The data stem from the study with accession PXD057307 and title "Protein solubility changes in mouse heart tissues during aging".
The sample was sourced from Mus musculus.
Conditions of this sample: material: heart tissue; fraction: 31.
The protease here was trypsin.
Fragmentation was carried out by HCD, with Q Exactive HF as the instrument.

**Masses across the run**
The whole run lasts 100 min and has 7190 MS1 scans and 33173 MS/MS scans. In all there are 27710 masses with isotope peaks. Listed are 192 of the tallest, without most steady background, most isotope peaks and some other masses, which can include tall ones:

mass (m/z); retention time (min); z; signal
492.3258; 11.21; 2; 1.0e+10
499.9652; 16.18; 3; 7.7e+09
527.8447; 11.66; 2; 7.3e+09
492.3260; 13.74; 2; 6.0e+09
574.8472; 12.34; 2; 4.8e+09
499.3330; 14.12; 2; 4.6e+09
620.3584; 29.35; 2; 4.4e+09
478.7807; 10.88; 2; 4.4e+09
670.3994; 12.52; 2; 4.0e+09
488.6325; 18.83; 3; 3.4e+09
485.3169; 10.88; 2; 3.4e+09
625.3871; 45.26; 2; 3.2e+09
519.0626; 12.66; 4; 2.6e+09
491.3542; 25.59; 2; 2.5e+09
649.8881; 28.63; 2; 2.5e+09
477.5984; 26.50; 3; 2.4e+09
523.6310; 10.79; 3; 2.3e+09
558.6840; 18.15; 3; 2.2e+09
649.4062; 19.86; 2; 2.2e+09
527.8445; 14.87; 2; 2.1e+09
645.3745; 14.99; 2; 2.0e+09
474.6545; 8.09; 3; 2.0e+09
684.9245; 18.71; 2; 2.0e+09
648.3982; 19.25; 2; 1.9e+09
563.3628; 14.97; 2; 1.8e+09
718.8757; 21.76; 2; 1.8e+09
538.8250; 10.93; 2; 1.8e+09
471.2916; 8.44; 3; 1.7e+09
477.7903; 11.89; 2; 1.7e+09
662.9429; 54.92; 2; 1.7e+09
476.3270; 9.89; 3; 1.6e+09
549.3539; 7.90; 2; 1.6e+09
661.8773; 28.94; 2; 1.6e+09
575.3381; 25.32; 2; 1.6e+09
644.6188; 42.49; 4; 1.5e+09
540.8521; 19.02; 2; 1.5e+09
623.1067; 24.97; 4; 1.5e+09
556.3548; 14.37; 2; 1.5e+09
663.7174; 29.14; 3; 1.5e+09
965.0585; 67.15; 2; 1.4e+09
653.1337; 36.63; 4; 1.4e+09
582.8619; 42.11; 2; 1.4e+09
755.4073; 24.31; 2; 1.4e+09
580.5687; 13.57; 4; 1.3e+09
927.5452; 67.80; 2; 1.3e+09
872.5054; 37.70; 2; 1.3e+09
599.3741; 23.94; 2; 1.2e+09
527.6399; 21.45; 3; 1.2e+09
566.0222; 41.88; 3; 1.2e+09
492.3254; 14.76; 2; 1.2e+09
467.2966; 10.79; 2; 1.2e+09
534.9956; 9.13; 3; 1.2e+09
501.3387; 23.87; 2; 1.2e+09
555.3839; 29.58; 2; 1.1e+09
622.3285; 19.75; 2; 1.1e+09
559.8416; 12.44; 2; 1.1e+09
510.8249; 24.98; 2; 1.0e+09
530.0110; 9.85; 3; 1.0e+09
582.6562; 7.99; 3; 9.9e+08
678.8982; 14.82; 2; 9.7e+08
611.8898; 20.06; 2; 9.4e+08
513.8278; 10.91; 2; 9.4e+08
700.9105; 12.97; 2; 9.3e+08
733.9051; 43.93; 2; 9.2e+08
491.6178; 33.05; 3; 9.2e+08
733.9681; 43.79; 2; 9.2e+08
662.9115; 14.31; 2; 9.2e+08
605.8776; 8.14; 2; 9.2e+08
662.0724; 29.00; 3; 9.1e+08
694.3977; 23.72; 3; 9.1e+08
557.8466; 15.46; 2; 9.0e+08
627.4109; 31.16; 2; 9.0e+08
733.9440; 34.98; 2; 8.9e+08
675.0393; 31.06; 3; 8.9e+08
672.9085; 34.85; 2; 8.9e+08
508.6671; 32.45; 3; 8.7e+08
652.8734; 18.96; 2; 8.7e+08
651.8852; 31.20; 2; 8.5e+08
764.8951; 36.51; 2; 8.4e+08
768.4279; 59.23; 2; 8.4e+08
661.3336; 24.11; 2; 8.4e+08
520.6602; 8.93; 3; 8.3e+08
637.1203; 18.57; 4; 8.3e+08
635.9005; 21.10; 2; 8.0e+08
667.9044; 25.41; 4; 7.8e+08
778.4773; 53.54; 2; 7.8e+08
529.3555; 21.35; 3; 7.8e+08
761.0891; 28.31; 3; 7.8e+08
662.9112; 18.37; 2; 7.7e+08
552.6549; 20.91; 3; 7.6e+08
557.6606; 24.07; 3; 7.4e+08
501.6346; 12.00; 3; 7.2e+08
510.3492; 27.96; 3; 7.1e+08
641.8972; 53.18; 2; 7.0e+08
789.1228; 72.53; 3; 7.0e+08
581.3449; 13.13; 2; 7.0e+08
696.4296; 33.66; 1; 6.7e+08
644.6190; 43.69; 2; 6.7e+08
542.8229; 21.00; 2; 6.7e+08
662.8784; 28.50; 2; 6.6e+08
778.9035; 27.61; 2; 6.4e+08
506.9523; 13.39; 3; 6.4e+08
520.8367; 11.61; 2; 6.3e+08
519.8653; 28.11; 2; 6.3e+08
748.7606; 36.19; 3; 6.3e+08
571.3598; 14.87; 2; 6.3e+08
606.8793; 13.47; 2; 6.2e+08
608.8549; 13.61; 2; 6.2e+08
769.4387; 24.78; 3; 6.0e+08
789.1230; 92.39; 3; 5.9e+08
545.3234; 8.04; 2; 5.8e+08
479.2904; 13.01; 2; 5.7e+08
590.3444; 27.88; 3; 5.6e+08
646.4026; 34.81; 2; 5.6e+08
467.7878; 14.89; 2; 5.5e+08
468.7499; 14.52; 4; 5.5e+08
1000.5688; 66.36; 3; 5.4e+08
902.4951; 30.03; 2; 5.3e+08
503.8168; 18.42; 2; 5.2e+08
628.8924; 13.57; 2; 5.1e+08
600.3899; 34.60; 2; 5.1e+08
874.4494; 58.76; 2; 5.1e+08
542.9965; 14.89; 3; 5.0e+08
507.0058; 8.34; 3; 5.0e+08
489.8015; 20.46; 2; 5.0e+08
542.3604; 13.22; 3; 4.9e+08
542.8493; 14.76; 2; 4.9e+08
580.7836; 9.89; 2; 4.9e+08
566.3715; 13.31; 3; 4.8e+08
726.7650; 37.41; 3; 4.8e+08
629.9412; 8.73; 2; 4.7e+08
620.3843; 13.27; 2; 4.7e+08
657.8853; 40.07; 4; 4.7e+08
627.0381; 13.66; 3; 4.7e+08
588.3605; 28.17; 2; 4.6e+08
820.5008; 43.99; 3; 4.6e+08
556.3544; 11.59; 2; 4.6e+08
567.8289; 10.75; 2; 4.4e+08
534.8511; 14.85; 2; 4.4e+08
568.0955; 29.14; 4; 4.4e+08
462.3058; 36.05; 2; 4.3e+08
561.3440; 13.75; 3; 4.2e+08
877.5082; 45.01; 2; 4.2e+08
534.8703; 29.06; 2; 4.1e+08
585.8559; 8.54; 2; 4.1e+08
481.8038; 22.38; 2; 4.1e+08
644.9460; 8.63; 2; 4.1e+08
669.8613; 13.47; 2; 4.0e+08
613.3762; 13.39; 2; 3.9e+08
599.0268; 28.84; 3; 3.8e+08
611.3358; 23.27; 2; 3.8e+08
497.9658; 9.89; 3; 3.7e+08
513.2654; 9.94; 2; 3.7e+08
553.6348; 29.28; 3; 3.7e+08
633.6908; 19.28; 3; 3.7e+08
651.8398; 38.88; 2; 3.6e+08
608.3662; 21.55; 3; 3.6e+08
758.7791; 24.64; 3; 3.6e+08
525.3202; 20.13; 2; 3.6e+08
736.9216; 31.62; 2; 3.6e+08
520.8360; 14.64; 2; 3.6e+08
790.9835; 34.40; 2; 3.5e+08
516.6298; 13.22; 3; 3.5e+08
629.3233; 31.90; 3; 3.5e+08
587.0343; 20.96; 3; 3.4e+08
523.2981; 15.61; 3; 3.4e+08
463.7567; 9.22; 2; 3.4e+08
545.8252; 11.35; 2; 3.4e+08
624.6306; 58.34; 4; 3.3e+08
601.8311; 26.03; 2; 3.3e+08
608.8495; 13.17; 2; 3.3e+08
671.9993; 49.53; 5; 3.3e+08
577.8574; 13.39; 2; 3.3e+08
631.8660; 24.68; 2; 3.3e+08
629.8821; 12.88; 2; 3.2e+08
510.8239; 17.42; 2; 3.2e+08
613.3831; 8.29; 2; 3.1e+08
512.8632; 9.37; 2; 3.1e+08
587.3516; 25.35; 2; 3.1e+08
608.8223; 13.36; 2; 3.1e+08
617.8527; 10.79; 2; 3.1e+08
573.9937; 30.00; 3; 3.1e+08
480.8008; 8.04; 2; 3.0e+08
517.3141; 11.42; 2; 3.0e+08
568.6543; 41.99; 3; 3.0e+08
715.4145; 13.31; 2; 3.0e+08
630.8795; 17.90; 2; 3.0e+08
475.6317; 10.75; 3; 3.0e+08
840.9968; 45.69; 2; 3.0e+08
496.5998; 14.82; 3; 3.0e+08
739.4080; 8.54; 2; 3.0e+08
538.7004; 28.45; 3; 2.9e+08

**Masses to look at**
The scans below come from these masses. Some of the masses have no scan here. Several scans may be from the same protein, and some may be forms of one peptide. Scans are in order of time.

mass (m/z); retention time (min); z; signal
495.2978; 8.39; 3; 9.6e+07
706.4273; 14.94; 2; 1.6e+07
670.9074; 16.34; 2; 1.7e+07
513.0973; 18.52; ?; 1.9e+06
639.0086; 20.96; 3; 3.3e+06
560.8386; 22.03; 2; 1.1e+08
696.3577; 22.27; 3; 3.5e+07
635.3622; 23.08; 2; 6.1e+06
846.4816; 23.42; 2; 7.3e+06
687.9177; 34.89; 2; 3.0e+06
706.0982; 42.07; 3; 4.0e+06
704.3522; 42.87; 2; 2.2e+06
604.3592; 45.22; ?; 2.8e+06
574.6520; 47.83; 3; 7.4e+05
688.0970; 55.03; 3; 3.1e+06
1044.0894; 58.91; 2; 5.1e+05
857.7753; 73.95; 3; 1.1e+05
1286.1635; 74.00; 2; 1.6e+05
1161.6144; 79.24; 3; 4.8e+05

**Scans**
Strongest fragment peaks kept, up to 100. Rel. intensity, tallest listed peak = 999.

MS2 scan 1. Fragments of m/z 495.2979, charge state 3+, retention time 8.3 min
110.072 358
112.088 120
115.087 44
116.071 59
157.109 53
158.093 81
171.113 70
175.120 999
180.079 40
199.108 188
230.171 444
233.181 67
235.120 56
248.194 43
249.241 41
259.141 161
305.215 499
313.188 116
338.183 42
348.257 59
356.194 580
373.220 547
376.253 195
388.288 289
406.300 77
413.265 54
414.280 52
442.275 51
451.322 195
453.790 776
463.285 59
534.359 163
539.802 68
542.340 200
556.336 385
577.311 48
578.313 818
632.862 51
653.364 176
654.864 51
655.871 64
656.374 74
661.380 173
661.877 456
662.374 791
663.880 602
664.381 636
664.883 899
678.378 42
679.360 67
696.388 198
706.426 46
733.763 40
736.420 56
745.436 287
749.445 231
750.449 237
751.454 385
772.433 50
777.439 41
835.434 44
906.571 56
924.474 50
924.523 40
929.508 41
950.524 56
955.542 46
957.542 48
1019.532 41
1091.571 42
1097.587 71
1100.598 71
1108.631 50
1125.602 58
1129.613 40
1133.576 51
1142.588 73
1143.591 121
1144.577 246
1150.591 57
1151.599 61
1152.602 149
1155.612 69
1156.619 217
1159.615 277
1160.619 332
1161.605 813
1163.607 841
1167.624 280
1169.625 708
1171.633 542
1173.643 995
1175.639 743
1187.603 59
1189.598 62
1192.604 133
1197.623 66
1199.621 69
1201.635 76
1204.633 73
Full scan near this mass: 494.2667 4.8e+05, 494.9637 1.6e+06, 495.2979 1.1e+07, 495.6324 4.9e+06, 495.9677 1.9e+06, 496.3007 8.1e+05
Fragment annotation: 175.120 [y1 +R] | 373.220 [y3 +PT] | 906.571 [y5 +TK[TMTpro]] | 453.790 [y5++] | 1108.631 [y7 +SD] | 376.253 [b1 +[TMTpro]-A] | 463.285 [b2 +S] | 578.313 [b3 +D] | 679.360 [b4 +T] | 556.336 [b5++ +K[TMTpro]] | 157.109 [y1-H2O] | 158.093 [y1-NH3] | 259.141 [y2-NH3] | 356.194 [y3-NH3] | 348.257 [a1] | 736.420 [internal SDTK[TMTpro]] | 112.088 [immonium R-NH3] | 305.215 [intact tag]
Best hit: [TMTpro]-ASDTK[TMTpro]PTR
Estimated confidence: fairly high

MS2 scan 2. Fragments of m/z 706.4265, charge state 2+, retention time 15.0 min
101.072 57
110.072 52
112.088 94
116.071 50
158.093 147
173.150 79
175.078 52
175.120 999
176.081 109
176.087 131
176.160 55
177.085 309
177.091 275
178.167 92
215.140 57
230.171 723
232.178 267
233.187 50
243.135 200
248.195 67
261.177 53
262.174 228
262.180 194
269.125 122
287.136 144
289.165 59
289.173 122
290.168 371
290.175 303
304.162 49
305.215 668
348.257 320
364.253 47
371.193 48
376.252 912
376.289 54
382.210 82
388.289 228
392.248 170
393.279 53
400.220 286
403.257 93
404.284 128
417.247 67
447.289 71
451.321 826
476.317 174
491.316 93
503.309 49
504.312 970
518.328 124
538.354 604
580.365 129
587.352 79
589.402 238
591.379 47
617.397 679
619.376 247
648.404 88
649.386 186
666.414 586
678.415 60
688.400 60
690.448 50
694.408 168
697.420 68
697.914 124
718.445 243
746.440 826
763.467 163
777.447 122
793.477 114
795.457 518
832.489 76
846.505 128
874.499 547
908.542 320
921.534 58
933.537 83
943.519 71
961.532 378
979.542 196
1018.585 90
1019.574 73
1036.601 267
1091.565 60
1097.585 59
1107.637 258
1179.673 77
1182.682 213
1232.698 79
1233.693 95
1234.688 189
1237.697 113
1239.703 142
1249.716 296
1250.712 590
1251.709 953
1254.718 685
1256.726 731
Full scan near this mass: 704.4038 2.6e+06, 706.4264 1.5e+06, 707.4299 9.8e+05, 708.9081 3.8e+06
Fragment annotation: 451.321 [y1 +K[TMTpro]] | 538.354 [y2 +S] | 666.414 [y3 +Q] | 795.457 [y4 +E] | 908.542 [y5 +L] | 1036.601 [y6 +Q] | 376.252 [b1 +[TMTpro]-A] | 504.312 [b2 +Q] | 617.397 [b3 +L] | 746.440 [b4 +E] | 874.499 [b5 +Q] | 961.532 [b6 +S] | 648.404 [y3-H2O] | 649.386 [y3-NH3] | 777.447 [y4-H2O] | 1018.585 [y6-H2O] | 1019.574 [y6-NH3] | 943.519 [b6-H2O] | 348.257 [a1] | 476.317 [a2] | 589.402 [a3] | 718.445 [a4] | 846.505 [a5] | 933.537 [a6] | 697.420 [p-H2O++] | 697.914 [p-NH3++] | 371.193 [internal QLE] | 101.072 [immonium Q] | 305.215 [intact tag]
Best hit: [TMTpro]-AQLEQSK[TMTpro]
Estimated confidence: high

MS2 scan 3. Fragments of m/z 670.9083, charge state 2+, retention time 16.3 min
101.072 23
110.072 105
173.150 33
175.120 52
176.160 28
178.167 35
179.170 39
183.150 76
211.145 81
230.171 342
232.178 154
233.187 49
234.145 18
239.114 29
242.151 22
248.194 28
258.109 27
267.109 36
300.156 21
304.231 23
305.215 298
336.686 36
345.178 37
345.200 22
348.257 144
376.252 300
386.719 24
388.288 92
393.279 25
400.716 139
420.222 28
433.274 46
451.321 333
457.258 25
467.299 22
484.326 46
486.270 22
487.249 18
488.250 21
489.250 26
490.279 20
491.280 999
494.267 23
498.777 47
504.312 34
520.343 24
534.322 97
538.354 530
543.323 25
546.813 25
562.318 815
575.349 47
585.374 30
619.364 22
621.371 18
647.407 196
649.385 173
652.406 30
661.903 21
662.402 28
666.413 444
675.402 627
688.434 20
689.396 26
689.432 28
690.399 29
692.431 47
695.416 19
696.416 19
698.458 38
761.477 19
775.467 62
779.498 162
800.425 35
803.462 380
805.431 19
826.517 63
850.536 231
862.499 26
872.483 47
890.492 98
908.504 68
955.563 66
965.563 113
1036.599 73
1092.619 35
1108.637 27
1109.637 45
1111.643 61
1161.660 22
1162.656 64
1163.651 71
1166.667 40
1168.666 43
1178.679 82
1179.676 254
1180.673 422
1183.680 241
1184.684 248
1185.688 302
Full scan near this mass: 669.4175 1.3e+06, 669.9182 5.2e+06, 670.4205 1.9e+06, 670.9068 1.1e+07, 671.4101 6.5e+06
Fragment annotation: 451.321 [y1 +K[TMTpro]] | 538.354 [y2 +S] | 666.413 [y3 +Q] | 779.498 [y4 +I] | 850.536 [y5 +A] | 965.563 [y6 +D] | 376.252 [b1 +[TMTpro]-A] | 491.280 [b2 +D] | 562.318 [b3 +A] | 675.402 [b4 +I] | 803.462 [b5 +Q] | 890.492 [b6 +S] | 520.343 [y2-H2O] | 649.385 [y3-NH3] | 872.483 [b6-H2O] | 348.257 [a1] | 534.322 [a3] | 647.407 [a4] | 775.467 [a5] | 862.499 [a6] | 661.903 [p-H2O++] | 242.151 [internal IQ] | 300.156 [internal DAI] | 101.072 [immonium Q] | 305.215 [intact tag] | 662.402 [p-H2O++ isotope]
Best hit: [TMTpro]-ADAIQSK[TMTpro]
Estimated confidence: high

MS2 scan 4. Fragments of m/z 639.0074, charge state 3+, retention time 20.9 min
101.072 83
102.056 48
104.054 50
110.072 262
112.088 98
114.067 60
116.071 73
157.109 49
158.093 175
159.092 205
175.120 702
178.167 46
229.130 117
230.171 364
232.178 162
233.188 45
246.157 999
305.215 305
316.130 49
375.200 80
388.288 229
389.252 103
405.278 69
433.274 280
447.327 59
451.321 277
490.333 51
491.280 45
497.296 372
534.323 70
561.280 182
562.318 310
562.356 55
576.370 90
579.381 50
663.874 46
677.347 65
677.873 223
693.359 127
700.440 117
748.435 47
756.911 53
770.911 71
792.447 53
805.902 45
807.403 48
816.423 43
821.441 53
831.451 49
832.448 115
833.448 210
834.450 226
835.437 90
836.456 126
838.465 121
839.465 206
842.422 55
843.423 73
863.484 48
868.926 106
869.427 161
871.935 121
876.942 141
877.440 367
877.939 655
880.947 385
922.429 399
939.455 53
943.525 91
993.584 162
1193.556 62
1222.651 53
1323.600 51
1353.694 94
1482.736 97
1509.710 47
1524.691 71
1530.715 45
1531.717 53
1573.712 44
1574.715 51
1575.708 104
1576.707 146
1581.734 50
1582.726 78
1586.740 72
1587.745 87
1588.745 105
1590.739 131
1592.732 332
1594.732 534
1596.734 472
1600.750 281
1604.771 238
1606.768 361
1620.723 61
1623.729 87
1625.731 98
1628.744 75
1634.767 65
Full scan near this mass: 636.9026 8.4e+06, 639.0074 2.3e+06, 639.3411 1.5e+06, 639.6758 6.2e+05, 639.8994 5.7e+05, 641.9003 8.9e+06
Fragment annotation: 175.120 [y1 +R] | 246.157 [y2 +A] | 375.200 [y3 +E] | 561.280 [y4 +W] | 993.584 [y5 +K[TMTpro]] | 497.296 [y5++] | 1222.651 [y7 +ND] | 1353.694 [y8 +M] | 677.347 [y8++] | 1482.736 [y9 +E] | 433.274 [b1 +[TMTpro]-Q] | 562.318 [b2 +E] | 693.359 [b3 +M] | 807.403 [b4 +N] | 922.429 [b5 +D] | 677.873 [b6++ +K[TMTpro]] | 770.911 [b7++ +W] | 835.437 [b8++ +E] | 157.109 [y1-H2O] | 158.093 [y1-NH3] | 229.130 [y2-NH3] | 405.278 [a1] | 534.323 [a2] | 748.435 [internal K[TMTpro]WE] | 101.072 [immonium Q] | 102.056 [immonium E] | 104.054 [immonium M] | 112.088 [immonium R-NH3] | 159.092 [immonium W] | 305.215 [intact tag]
Best hit: [TMTpro]-QEMNDK[TMTpro]WEAR
Estimated confidence: high

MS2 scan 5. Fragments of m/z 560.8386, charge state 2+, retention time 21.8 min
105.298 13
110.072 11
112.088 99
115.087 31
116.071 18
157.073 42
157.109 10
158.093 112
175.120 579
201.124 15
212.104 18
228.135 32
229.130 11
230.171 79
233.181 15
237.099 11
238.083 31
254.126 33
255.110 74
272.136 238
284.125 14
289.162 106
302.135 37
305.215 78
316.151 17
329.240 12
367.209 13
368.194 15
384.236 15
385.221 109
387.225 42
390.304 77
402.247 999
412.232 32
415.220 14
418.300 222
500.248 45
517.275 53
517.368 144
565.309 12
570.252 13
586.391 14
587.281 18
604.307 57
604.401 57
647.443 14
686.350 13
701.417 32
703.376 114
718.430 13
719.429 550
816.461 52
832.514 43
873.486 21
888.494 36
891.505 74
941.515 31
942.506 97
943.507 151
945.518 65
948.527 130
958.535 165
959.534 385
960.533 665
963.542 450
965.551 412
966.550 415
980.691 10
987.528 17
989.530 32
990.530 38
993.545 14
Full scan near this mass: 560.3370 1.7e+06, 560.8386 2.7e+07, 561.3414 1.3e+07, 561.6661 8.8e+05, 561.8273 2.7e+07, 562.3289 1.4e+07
Fragment annotation: 175.120 [y1 +R] | 289.162 [y2 +N] | 402.247 [y3 +I] | 517.275 [y4 +D] | 604.307 [y5 +S] | 703.376 [y6 +V] | 418.300 [b1 +[TMTpro]-L] | 517.368 [b2 +V] | 604.401 [b3 +S] | 719.429 [b4 +D] | 832.514 [b5 +I] | 157.109 [y1-H2O] | 158.093 [y1-NH3] | 272.136 [y2-NH3] | 384.236 [y3-H2O] | 385.221 [y3-NH3] | 500.248 [y4-NH3] | 587.281 [y5-NH3] | 686.350 [y6-NH3] | 586.391 [b3-H2O] | 701.417 [b4-H2O] | 390.304 [a1] | 228.135 [internal IN] | 284.125 [internal VSD-H2O] | 302.135 [internal VSD] | 316.151 [internal SDI] | 415.220 [internal VSDI] | 112.088 [immonium R-NH3] | 305.215 [intact tag]
Best hit: [TMTpro]-LVSDINR
Estimated confidence: fairly high

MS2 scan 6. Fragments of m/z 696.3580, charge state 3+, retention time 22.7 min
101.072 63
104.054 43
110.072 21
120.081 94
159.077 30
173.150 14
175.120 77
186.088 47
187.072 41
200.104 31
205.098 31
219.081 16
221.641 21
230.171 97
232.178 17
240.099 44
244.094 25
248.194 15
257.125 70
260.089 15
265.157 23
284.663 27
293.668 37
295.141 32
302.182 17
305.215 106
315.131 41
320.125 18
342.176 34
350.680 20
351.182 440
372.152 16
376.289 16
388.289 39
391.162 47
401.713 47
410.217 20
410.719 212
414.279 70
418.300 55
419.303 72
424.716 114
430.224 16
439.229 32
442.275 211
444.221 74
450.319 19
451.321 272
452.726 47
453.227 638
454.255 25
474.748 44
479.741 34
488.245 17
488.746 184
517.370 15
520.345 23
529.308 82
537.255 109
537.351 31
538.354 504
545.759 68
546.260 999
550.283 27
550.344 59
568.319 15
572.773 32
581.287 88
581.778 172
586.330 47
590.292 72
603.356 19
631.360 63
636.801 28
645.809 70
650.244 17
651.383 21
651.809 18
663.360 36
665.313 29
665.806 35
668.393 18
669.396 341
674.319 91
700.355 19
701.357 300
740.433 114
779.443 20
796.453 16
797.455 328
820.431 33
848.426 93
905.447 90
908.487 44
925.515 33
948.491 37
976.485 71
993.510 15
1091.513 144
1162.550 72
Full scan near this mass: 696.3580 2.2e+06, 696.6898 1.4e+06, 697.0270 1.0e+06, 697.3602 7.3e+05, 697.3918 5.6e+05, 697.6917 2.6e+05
Fragment annotation: 451.321 [y1 +K[TMTpro]] | 538.354 [y2 +S] | 669.396 [y3 +M] | 740.433 [y4 +A] | 797.455 [y5 +G] | 925.515 [y6 +Q] | 442.275 [b1 +[TMTpro]-H] | 221.641 [b1++] | 529.308 [b2 +S] | 265.157 [b2++] | 586.330 [b3 +G] | 293.668 [b3++] | 701.357 [b4 +D] | 351.182 [b4++] | 848.426 [b5 +F] | 424.716 [b5++] | 905.447 [b6 +G] | 453.227 [b6++] | 976.485 [b7 +A] | 488.746 [b7++] | 1091.513 [b8 +D] | 546.260 [b8++] | 1162.550 [b9 +A] | 581.778 [b9++] | 645.809 [b10++ +Q] | 674.319 [b11++ +G] | 520.345 [y2-H2O] | 651.383 [y3-H2O] | 779.443 [y5-H2O] | 908.487 [y6-NH3] | 454.255 [y6-H2O++] | 568.319 [b3-H2O] | 284.663 [b3-H2O++] | 342.176 [b4-H2O++] | 444.221 [b6-H2O++] | 479.741 [b7-H2O++] | 537.255 [b8-H2O++] | 572.773 [b9-H2O++] | 636.801 [b10-H2O++] | 665.313 [b11-H2O++] | 665.806 [b11-NH3++] | 414.279 [a1] | 820.431 [a5] | 948.491 [a7] | 159.077 [internal AD-CO] | 186.088 [internal QG] | 187.072 [internal AD] | 200.104 [internal AQ] | 205.098 [internal FG] | 219.081 [internal MS] | 244.094 [internal GAD] | 257.125 [internal AQG] | 260.089 [internal SGD] | 315.131 [internal DAQ] | 320.125 [internal GDF] | 372.152 [internal DAQG] | 391.162 [internal DFGA] | 101.072 [immonium Q] | 104.054 [immonium M] | 110.072 [immonium H] | 120.081 [immonium F] | 305.215 [intact tag]
Best hit: [TMTpro]-HSGDFGADAQGAMSK[TMTpro]
Estimated confidence: high

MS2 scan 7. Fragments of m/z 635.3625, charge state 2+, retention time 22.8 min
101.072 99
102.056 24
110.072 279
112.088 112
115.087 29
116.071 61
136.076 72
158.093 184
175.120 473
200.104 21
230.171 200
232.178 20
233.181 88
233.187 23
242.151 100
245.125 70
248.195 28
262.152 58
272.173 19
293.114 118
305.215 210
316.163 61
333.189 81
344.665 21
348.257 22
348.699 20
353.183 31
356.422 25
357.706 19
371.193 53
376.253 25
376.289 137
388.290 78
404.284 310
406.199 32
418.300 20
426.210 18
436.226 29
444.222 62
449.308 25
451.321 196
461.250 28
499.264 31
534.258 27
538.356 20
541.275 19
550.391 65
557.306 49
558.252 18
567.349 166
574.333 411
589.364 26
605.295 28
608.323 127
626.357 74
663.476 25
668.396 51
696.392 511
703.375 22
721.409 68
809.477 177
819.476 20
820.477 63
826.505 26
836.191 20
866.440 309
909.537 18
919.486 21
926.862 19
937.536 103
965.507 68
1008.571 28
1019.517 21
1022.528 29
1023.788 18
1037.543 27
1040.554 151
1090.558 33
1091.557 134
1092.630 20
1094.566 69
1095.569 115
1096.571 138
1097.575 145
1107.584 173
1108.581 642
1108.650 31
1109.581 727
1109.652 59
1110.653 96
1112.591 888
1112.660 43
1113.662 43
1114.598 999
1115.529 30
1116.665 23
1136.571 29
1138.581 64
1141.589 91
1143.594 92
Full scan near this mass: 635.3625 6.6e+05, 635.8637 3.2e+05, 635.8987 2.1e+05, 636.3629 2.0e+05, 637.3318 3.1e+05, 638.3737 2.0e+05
Fragment annotation: 175.120 [y1 +R] | 262.152 [y2 +S] | 333.189 [y3 +A] | 461.250 [y4 +Q] | 574.333 [y5 +L] | 703.375 [y6 +E] | 866.440 [y7 +Y] | 404.284 [b1 +[TMTpro]-V] | 567.349 [b2 +Y] | 696.392 [b3 +E] | 809.477 [b4 +L] | 937.536 [b5 +Q] | 1008.571 [b6 +A] | 158.093 [y1-NH3] | 245.125 [y2-NH3] | 316.163 [y3-NH3] | 444.222 [y4-NH3] | 557.306 [y5-NH3] | 376.289 [a1] | 668.396 [a3] | 909.537 [a5] | 626.357 [p-H2O++] | 353.183 [internal ELQ-H2O] | 371.193 [internal ELQ] | 406.199 [internal YEL] | 534.258 [internal YELQ] | 101.072 [immonium Q] | 102.056 [immonium E] | 112.088 [immonium R-NH3] | 136.076 [immonium Y] | 305.215 [intact tag]
Best hit: [TMTpro]-VYELQASR
Estimated confidence: high

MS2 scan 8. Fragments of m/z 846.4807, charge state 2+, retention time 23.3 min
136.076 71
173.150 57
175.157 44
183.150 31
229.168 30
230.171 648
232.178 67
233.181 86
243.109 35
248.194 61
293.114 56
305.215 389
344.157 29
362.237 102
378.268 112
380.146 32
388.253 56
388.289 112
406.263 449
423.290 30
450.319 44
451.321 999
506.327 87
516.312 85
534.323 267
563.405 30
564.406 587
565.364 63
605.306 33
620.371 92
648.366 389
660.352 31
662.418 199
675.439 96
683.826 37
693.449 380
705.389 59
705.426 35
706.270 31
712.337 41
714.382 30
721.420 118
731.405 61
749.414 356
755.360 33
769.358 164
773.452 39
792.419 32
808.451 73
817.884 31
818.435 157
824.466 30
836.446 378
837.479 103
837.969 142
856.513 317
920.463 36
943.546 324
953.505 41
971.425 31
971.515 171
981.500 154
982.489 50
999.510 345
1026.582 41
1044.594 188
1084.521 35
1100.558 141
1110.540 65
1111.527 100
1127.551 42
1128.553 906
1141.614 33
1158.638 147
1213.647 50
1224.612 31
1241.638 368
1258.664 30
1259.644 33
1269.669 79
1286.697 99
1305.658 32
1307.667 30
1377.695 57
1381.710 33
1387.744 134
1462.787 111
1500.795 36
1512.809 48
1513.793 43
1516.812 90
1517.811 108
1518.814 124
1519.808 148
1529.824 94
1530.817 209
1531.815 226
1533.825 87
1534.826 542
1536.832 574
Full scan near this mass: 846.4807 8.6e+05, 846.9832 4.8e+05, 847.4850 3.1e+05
Fragment annotation: 451.321 [y1 +K[TMTpro]] | 564.406 [y2 +I] | 693.449 [y3 +E] | 856.513 [y4 +Y] | 943.546 [y5 +S] | 1044.594 [y6 +T] | 1158.638 [y7 +N] | 1286.697 [y8 +Q] | 406.263 [b1 +[TMTpro]-T] | 534.323 [b2 +Q] | 648.366 [b3 +N] | 749.414 [b4 +T] | 836.446 [b5 +S] | 999.510 [b6 +Y] | 1128.553 [b7 +E] | 1241.638 [b8 +I] | 675.439 [y3-H2O] | 1026.582 [y6-H2O] | 1141.614 [y7-NH3] | 1269.669 [y8-NH3] | 516.312 [b2-H2O] | 731.405 [b4-H2O] | 818.435 [b5-H2O] | 981.500 [b6-H2O] | 982.489 [b6-NH3] | 1110.540 [b7-H2O] | 1111.527 [b7-NH3] | 1224.612 [b8-NH3] | 378.268 [a1] | 506.327 [a2] | 620.371 [a3] | 721.420 [a4] | 808.451 [a5] | 971.515 [a6] | 1100.558 [a7] | 1213.647 [a8] | 837.479 [p-H2O++] | 837.969 [p-NH3++] | 243.109 [internal QN] | 293.114 [internal YE] | 344.157 [internal QNT] | 380.146 [internal SYE] | 136.076 [immonium Y] | 305.215 [intact tag]
Best hit: [TMTpro]-TQNTSYEIK[TMTpro]
Estimated confidence: high

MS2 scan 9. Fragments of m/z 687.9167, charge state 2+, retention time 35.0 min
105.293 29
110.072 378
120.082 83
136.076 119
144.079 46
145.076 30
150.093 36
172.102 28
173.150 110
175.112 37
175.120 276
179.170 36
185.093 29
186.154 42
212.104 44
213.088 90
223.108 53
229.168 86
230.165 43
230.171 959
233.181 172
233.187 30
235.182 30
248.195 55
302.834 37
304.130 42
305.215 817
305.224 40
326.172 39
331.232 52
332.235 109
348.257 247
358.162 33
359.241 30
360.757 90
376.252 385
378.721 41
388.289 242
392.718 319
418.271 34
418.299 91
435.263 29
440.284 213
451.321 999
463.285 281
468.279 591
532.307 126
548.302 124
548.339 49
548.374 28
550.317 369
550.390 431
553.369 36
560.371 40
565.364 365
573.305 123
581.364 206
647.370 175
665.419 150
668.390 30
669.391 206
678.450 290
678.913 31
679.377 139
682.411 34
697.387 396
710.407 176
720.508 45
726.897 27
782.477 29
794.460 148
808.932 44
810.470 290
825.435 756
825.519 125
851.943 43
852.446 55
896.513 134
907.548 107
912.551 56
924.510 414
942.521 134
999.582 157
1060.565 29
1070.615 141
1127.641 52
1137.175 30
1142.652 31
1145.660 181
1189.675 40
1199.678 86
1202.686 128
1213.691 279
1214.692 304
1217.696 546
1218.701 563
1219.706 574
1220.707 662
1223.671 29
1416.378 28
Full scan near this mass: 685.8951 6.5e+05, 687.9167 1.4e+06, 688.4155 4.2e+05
Fragment annotation: 451.321 [y1 +K[TMTpro]] | 565.364 [y2 +N] | 678.450 [y3 +L] | 825.519 [y4 +F] | 912.551 [y5 +S] | 999.582 [y6 +S] | 376.252 [b1 +[TMTpro]-A] | 463.285 [b2 +S] | 550.317 [b3 +S] | 697.387 [b4 +F] | 810.470 [b5 +L] | 924.510 [b6 +N] | 548.339 [y2-NH3] | 532.307 [b3-H2O] | 679.377 [b4-H2O] | 348.257 [a1] | 669.391 [a4] | 782.477 [a5] | 896.513 [a6] | 678.913 [p-H2O++] | 120.082 [immonium F] | 305.215 [intact tag]
Best hit: [TMTpro]-ASSFLNK[TMTpro]
Estimated confidence: high

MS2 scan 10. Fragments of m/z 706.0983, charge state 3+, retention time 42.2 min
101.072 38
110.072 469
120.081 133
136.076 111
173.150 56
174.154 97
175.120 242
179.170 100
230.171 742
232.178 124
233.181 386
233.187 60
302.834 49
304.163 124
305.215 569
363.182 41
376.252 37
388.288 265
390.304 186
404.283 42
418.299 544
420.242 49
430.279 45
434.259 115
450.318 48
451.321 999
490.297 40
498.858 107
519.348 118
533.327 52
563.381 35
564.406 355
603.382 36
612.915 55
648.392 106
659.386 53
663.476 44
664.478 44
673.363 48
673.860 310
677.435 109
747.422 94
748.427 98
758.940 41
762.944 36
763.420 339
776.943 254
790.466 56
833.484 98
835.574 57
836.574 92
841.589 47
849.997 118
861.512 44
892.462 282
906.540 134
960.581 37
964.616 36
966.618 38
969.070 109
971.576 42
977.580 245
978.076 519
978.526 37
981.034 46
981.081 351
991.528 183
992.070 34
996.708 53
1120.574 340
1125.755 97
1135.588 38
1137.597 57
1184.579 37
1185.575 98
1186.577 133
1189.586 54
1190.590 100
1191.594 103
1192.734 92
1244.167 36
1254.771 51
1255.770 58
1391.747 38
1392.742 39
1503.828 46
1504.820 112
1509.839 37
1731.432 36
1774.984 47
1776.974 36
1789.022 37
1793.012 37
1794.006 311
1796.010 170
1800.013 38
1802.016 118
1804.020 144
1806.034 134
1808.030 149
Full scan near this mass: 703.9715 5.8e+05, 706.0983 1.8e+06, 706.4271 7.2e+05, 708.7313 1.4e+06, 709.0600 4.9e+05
Fragment annotation: 451.321 [y1 +K[TMTpro]] | 564.406 [y2 +L] | 996.708 [y3 +K[TMTpro]] | 498.858 [y3++] | 1125.755 [y4 +E] | 563.381 [y4++] | 420.242 [b1 +[TMTpro]-D] | 533.327 [b2 +L] | 991.528 [b6] | 1120.574 [b7 +E] | 776.943 [b8++ +K[TMTpro]] | 833.484 [b9++ +L] | 305.215 [intact tag]
Best hit: [TMTpro]-DLSELEEK[TMTpro]LK[TMTpro]
Estimated confidence: high

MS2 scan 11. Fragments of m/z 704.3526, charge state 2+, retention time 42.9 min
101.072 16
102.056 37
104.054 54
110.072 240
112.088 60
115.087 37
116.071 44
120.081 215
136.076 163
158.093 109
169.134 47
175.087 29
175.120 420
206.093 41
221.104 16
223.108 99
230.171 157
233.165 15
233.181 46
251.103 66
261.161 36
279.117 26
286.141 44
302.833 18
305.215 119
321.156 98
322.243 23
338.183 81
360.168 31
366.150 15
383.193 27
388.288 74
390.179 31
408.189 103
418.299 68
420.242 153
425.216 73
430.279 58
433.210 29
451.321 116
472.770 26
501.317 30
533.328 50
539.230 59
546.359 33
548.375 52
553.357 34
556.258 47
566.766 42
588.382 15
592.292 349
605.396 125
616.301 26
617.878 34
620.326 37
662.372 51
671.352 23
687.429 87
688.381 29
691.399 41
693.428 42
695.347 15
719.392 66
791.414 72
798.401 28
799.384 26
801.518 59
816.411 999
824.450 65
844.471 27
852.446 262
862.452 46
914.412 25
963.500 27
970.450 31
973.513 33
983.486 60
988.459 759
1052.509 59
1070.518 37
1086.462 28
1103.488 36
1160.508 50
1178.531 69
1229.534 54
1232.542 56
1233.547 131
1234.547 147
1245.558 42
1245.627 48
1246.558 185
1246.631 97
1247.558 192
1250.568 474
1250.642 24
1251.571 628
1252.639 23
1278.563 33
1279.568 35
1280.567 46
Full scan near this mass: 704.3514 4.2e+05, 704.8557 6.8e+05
Fragment annotation: 175.120 [y1 +R] | 338.183 [y2 +Y] | 425.216 [y3 +S] | 556.258 [y4 +M] | 816.411 [y6 +LF] | 988.459 [y8 +GD] | 420.242 [b1 +[TMTpro]-D] | 592.292 [b3 +GD] | 852.446 [b5 +LF] | 983.486 [b6 +M] | 1070.518 [b7 +S] | 158.093 [y1-NH3] | 321.156 [y2-NH3] | 408.189 [y3-NH3] | 539.230 [y4-NH3] | 798.401 [y6-H2O] | 799.384 [y6-NH3] | 914.412 [y7-NH3] | 970.450 [y8-H2O] | 1052.509 [b7-H2O] | 824.450 [a5] | 695.347 [p-H2O++] | 223.108 [internal SY-CO] | 233.165 [internal LF-CO] | 251.103 [internal SY] | 261.161 [internal LF] | 279.117 [internal FM] | 286.141 [internal GDL] | 366.150 [internal FMS] | 433.210 [internal GDLF] | 104.054 [immonium M] | 112.088 [immonium R-NH3] | 120.081 [immonium F] | 136.076 [immonium Y] | 305.215 [intact tag]
Best hit: [TMTpro]-DGDLFMSYR
Estimated confidence: high

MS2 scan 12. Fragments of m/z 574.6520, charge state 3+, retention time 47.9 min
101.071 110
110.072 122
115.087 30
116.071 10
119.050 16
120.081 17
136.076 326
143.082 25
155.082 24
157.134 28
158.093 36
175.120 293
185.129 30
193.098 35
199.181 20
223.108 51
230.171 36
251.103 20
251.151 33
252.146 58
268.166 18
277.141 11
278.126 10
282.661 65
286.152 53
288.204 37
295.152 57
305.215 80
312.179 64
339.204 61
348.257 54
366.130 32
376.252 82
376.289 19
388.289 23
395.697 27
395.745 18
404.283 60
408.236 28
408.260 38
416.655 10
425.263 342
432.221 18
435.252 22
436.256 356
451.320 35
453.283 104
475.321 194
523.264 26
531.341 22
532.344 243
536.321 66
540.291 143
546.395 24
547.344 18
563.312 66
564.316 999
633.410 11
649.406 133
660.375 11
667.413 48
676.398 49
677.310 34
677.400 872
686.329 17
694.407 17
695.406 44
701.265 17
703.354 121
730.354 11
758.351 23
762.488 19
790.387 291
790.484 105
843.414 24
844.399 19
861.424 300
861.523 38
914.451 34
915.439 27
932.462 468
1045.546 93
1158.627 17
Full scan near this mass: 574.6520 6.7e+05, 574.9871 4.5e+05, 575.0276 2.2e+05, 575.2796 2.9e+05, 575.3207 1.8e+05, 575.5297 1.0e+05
Fragment annotation: 175.120 [y1 +R] | 312.179 [y2 +H] | 425.263 [y3 +L] | 540.291 [y4 +D] | 703.354 [y5 +Y] | 790.387 [y6 +S] | 395.697 [y6++] | 861.424 [y7 +A] | 932.462 [y8 +A] | 1045.546 [y9 +L] | 1158.627 [y10 +L] | 436.256 [b1 +[TMTpro]-M] | 564.316 [b2 +Q] | 677.400 [b3 +L] | 790.484 [b4 +L] | 861.523 [b5 +A] | 158.093 [y1-NH3] | 295.152 [y2-NH3] | 408.236 [y3-NH3] | 523.264 [y4-NH3] | 686.329 [y5-NH3] | 843.414 [y7-H2O] | 844.399 [y7-NH3] | 914.451 [y8-H2O] | 915.439 [y8-NH3] | 660.375 [b3-NH3] | 408.260 [a1] | 536.321 [a2] | 649.406 [a3] | 762.488 [a4] | 115.087 [internal AA-CO] | 143.082 [internal AA] | 157.134 [internal LA-CO] | 185.129 [internal LA] | 223.108 [internal SY-CO] | 251.103 [internal SY] | 251.151 [internal LH] | 366.130 [internal SYD] | 101.071 [immonium Q] | 110.072 [immonium H] | 136.076 [immonium Y] | 305.215 [intact tag]
Best hit: [TMTpro]-MQLLAASYDLHR
Estimated confidence: high

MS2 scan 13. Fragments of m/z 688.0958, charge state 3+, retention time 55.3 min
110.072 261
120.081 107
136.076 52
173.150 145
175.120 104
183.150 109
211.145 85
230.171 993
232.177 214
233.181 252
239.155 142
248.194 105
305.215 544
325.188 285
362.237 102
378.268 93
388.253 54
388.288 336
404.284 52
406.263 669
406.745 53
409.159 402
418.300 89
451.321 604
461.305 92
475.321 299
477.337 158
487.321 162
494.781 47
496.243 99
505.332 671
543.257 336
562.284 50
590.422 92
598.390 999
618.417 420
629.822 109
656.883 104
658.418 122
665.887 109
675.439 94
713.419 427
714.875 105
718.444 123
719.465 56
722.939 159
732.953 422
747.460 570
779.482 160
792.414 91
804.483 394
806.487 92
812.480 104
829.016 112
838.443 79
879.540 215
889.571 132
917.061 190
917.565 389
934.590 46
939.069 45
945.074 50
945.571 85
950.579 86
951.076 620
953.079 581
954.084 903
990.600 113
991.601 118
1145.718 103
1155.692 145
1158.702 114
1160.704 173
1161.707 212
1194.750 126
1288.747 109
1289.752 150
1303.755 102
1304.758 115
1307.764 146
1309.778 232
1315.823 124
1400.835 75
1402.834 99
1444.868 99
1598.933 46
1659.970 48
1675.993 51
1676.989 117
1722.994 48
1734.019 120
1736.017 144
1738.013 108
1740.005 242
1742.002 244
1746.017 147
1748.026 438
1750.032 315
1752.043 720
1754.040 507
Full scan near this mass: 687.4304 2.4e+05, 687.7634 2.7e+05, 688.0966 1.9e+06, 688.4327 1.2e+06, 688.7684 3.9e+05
Fragment annotation: 451.321 [y1 +K[TMTpro]] | 598.390 [y2 +F] | 713.419 [y3 +D] | 1145.718 [y4 +K[TMTpro]] | 1315.823 [y6 +GL] | 658.418 [y6++] | 1444.868 [y7 +E] | 722.939 [y7++] | 779.482 [y8++ +I] | 829.016 [y9++ +V] | 406.263 [b1 +[TMTpro]-T] | 505.332 [b2 +V] | 618.417 [b3 +I] | 747.460 [b4 +E] | 804.483 [b5 +G] | 917.565 [b6 +L] | 675.439 [b7++ +K[TMTpro]] | 732.953 [b8++ +D] | 806.487 [b9++ +F] | 487.321 [b2-H2O] | 378.268 [a1] | 477.337 [a2] | 590.422 [a3] | 719.465 [a4] | 889.571 [a6] | 718.444 [internal GLK[TMTpro]D] | 120.081 [immonium F] | 305.215 [intact tag]
Best hit: [TMTpro]-TVIEGLK[TMTpro]DFK[TMTpro]
Estimated confidence: fairly high

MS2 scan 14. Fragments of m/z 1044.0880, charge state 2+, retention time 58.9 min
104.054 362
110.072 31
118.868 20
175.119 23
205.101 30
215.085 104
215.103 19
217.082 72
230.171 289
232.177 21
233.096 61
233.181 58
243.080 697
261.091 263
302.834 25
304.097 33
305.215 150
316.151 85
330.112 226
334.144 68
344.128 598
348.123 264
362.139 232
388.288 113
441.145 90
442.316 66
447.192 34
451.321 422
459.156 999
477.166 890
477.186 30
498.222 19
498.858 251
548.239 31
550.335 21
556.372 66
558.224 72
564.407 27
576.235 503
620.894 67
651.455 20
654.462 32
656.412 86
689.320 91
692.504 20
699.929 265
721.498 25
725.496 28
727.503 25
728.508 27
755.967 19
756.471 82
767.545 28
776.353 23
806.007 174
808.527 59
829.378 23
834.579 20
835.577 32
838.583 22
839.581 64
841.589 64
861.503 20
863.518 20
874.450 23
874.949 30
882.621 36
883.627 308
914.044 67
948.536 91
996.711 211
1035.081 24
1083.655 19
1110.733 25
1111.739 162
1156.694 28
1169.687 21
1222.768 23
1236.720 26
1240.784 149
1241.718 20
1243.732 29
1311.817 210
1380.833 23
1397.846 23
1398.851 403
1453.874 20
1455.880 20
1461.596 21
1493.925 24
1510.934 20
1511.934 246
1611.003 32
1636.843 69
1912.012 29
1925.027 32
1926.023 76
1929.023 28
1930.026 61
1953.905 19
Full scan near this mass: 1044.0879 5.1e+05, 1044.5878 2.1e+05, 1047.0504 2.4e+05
Fragment annotation: 451.321 [y1 +K[TMTpro]] | 883.627 [y2 +K[TMTpro]] | 996.711 [y3 +I] | 1111.739 [y4 +D] | 1240.784 [y5 +E] | 1311.817 [y6 +A] | 656.412 [y6++] | 1398.851 [y7 +S] | 699.929 [y7++] | 1511.934 [y8 +L] | 756.471 [y8++] | 1611.003 [y9 +V] | 806.007 [y9++] | 863.518 [y10++ +D] | 914.044 [y11++ +T] | 261.091 [b2 +[Acetyl]-SM] | 362.139 [b3 +T] | 477.166 [b4 +D] | 576.235 [b5 +V] | 689.320 [b6 +L] | 776.353 [b7 +S] | 1636.843 [b12] | 1222.768 [y5-H2O] | 1380.833 [y7-H2O] | 1493.925 [y8-H2O] | 243.080 [b2-H2O] | 344.128 [b3-H2O] | 459.156 [b4-H2O] | 558.224 [b5-H2O] | 829.378 [b8-H2O] | 233.096 [a2] | 334.144 [a3] | 548.239 [a5] | 1035.081 [p-H2O++] | 215.103 [internal DV] | 217.082 [internal TD] | 316.151 [internal TDV] | 330.112 [internal MTD-H2O] | 348.123 [internal MTD] | 447.192 [internal MTDV] | 104.054 [immonium M] | 305.215 [intact tag]
Best hit: [Acetyl]-SMTDVLSAEDIK[TMTpro]K[TMTpro]
Estimated confidence: high

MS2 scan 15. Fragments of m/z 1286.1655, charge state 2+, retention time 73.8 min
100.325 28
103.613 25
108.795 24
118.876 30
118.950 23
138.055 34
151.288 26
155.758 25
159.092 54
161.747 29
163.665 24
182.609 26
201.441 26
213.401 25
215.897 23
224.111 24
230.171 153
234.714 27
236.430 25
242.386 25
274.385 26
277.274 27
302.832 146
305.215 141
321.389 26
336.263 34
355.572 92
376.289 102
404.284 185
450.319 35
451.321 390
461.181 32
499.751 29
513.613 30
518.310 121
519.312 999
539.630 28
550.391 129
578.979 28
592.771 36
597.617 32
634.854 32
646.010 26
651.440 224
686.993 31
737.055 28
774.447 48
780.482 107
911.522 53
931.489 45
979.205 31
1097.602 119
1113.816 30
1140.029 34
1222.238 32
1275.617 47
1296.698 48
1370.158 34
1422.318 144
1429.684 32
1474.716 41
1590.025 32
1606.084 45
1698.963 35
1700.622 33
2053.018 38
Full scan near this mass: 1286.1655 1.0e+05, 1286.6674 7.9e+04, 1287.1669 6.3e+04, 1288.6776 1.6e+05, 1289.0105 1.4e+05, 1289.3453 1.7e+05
Fragment annotation: 451.321 [y1 +K[TMTpro]] | 550.391 [y2 +V] | 651.440 [y3 +T] | 780.482 [y4 +E] | 911.522 [y5 +M] | 1097.602 [y6 +W] | 1296.698 [y8 +AQ] | 2053.018 [y14] | 404.284 [b1 +[TMTpro]-V] | 519.312 [b2 +D] | 931.489 [b5 +PWE] | 1275.617 [b8 +SEQ] | 1474.716 [b10 +AQ] | 376.289 [a1] | 159.092 [immonium W] | 305.215 [intact tag]
Best hit: [TMTpro]-VDPWESEQAQWMETVK[TMTpro]
Estimated confidence: high

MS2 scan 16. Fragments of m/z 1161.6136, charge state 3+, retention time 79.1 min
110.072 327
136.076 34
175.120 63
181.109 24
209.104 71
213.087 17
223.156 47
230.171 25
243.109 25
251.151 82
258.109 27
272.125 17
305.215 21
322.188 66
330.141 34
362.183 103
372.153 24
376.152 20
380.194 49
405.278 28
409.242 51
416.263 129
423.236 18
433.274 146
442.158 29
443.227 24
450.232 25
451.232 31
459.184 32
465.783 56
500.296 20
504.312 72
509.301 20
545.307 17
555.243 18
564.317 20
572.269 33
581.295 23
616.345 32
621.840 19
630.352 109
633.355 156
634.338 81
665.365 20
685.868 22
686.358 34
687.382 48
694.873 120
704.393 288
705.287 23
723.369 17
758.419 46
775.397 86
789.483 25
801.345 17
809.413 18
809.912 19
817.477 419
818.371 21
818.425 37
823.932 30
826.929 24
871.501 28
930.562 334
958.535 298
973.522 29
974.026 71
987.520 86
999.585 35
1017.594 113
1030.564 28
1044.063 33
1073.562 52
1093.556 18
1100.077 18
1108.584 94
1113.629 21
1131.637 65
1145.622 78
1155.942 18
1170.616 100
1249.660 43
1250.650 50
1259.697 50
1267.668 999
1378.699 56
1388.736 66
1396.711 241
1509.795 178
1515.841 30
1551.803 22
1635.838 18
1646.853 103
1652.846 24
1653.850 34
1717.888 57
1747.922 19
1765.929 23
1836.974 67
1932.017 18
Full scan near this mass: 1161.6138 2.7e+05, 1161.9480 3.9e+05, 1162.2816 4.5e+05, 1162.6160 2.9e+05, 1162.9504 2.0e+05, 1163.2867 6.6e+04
Fragment annotation: 175.120 [y1 +R] | 416.263 [y4 +AGI] | 545.307 [y5 +E] | 616.345 [y6 +A] | 687.382 [y7 +A] | 758.419 [y8 +A] | 871.501 [y9 +L] | 958.535 [y10 +S] | 1073.562 [y11 +D] | 1170.616 [y12 +P] | 1267.668 [y13 +P] | 634.338 [y13++] | 1396.711 [y14 +E] | 1509.795 [y15 +L] | 1646.853 [y16 +H] | 823.932 [y16++] | 1717.888 [y17 +A] | 1932.017 [y19 +TL] | 433.274 [b1 +[TMTpro]-Q] | 504.312 [b2 +A] | 633.355 [b3 +E] | 704.393 [b4 +A] | 817.477 [b5 +I] | 930.562 [b6 +L] | 1017.594 [b7 +S] | 1131.637 [b8 +N] | 1259.697 [b9 +Q] | 1388.736 [b10 +E] | 1551.803 [b11 +Y] | 1652.846 [b12 +T] | 1765.929 [b13 +L] | 1836.974 [b14 +A] | 987.520 [b15++ +H] | 1044.063 [b16++ +L] | 1108.584 [b17++ +E] | 1249.660 [y13-H2O] | 1250.650 [y13-NH3] | 1378.699 [y14-H2O] | 999.585 [b7-H2O] | 1113.629 [b8-H2O] | 1635.838 [b12-NH3] | 1747.922 [b13-H2O] | 1100.077 [b17-NH3++] | 405.278 [a1] | 789.483 [a5] | 1155.942 [p-NH3+++] | 181.109 [internal AH-CO] | 209.104 [internal AH] | 213.087 [internal PD] | 223.156 [internal HL-CO] | 243.109 [internal NQ] | 251.151 [internal HL] | 258.109 [internal QE] | 272.125 [internal AEA] | 322.188 [internal LAH] | 330.141 [internal SNQ] | 362.183 [internal HLE-H2O] | 372.153 [internal NQE] | 380.194 [internal HLE] | 423.236 [internal TLAH] | 443.227 [internal LSNQ] | 451.232 [internal AHLE] | 459.184 [internal SNQE] | 581.295 [internal PPDSLA] | 110.072 [immonium H] | 136.076 [immonium Y] | 305.215 [intact tag] | 1653.850 [b12 isotope]
Best hit: [TMTpro]-QAEAILSNQEYTLAHLEPPDSLAAAEAGIR
Estimated confidence: high

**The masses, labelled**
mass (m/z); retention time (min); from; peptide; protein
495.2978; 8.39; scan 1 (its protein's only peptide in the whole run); [TMTpro]-ASDTK[TMTpro]PTR; Thoc1 (rests on one peptide)
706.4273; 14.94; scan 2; [TMTpro]-AQLEQSK[TMTpro]; Sptb
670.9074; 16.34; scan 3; [TMTpro]-ADAIQSK[TMTpro]; Sptb
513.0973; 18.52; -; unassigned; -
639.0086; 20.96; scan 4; [TMTpro]-QEMNDK[TMTpro]WEAR; Sptb
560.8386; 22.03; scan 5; [TMTpro]-LVSDINR; Sptb
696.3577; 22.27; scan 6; [TMTpro]-HSGDFGADAQGAMSK[TMTpro]; Mb
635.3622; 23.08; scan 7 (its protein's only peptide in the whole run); [TMTpro]-VYELQASR; Eif3l (rests on one peptide)
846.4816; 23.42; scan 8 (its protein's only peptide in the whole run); [TMTpro]-TQNTSYEIK[TMTpro]; Ifi205a (or a close relative) (rests on one peptide)
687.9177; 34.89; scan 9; [TMTpro]-ASSFLNK[TMTpro]; C8a
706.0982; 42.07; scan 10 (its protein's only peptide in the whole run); [TMTpro]-DLSELEEK[TMTpro]LK[TMTpro]; Lcmt1 (rests on one peptide)
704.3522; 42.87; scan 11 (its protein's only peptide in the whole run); [TMTpro]-DGDLFMSYR; Nt5c2 (rests on one peptide)
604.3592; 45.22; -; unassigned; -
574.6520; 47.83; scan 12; [TMTpro]-MQLLAASYDLHR; Sptb
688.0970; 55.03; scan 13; [TMTpro]-TVIEGLK[TMTpro]DFK[TMTpro]; C8a
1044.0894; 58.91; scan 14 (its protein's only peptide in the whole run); [Acetyl]-SMTDVLSAEDIK[TMTpro]K[TMTpro]; Pvalb (rests on one peptide)
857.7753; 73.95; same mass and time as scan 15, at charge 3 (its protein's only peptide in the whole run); [TMTpro]-VDPWESEQAQWMETVK[TMTpro]; Nmnat3 (rests on one peptide)
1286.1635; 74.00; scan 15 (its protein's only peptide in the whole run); [TMTpro]-VDPWESEQAQWMETVK[TMTpro]; Nmnat3 (rests on one peptide)
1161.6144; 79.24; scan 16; [TMTpro]-QAEAILSNQEYTLAHLEPPDSLAAAEAGIR; Sptb

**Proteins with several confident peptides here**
- Scans 2, 3, 4, 5, 12 and 16: 6 peptides of Spectrin beta chain, erythrocytic (Sptb, P15508). These scans cover residues 388-394, 623-629, 1171-1200, 1781-1792, 1862-1868 and 1983-1992 of its 2128 residues.
- Scans 9 and 13: 2 peptides of Complement component C8 alpha chain (C8a, Q8K182). These scans cover residues 272-278 and 531-540 of its 587 residues.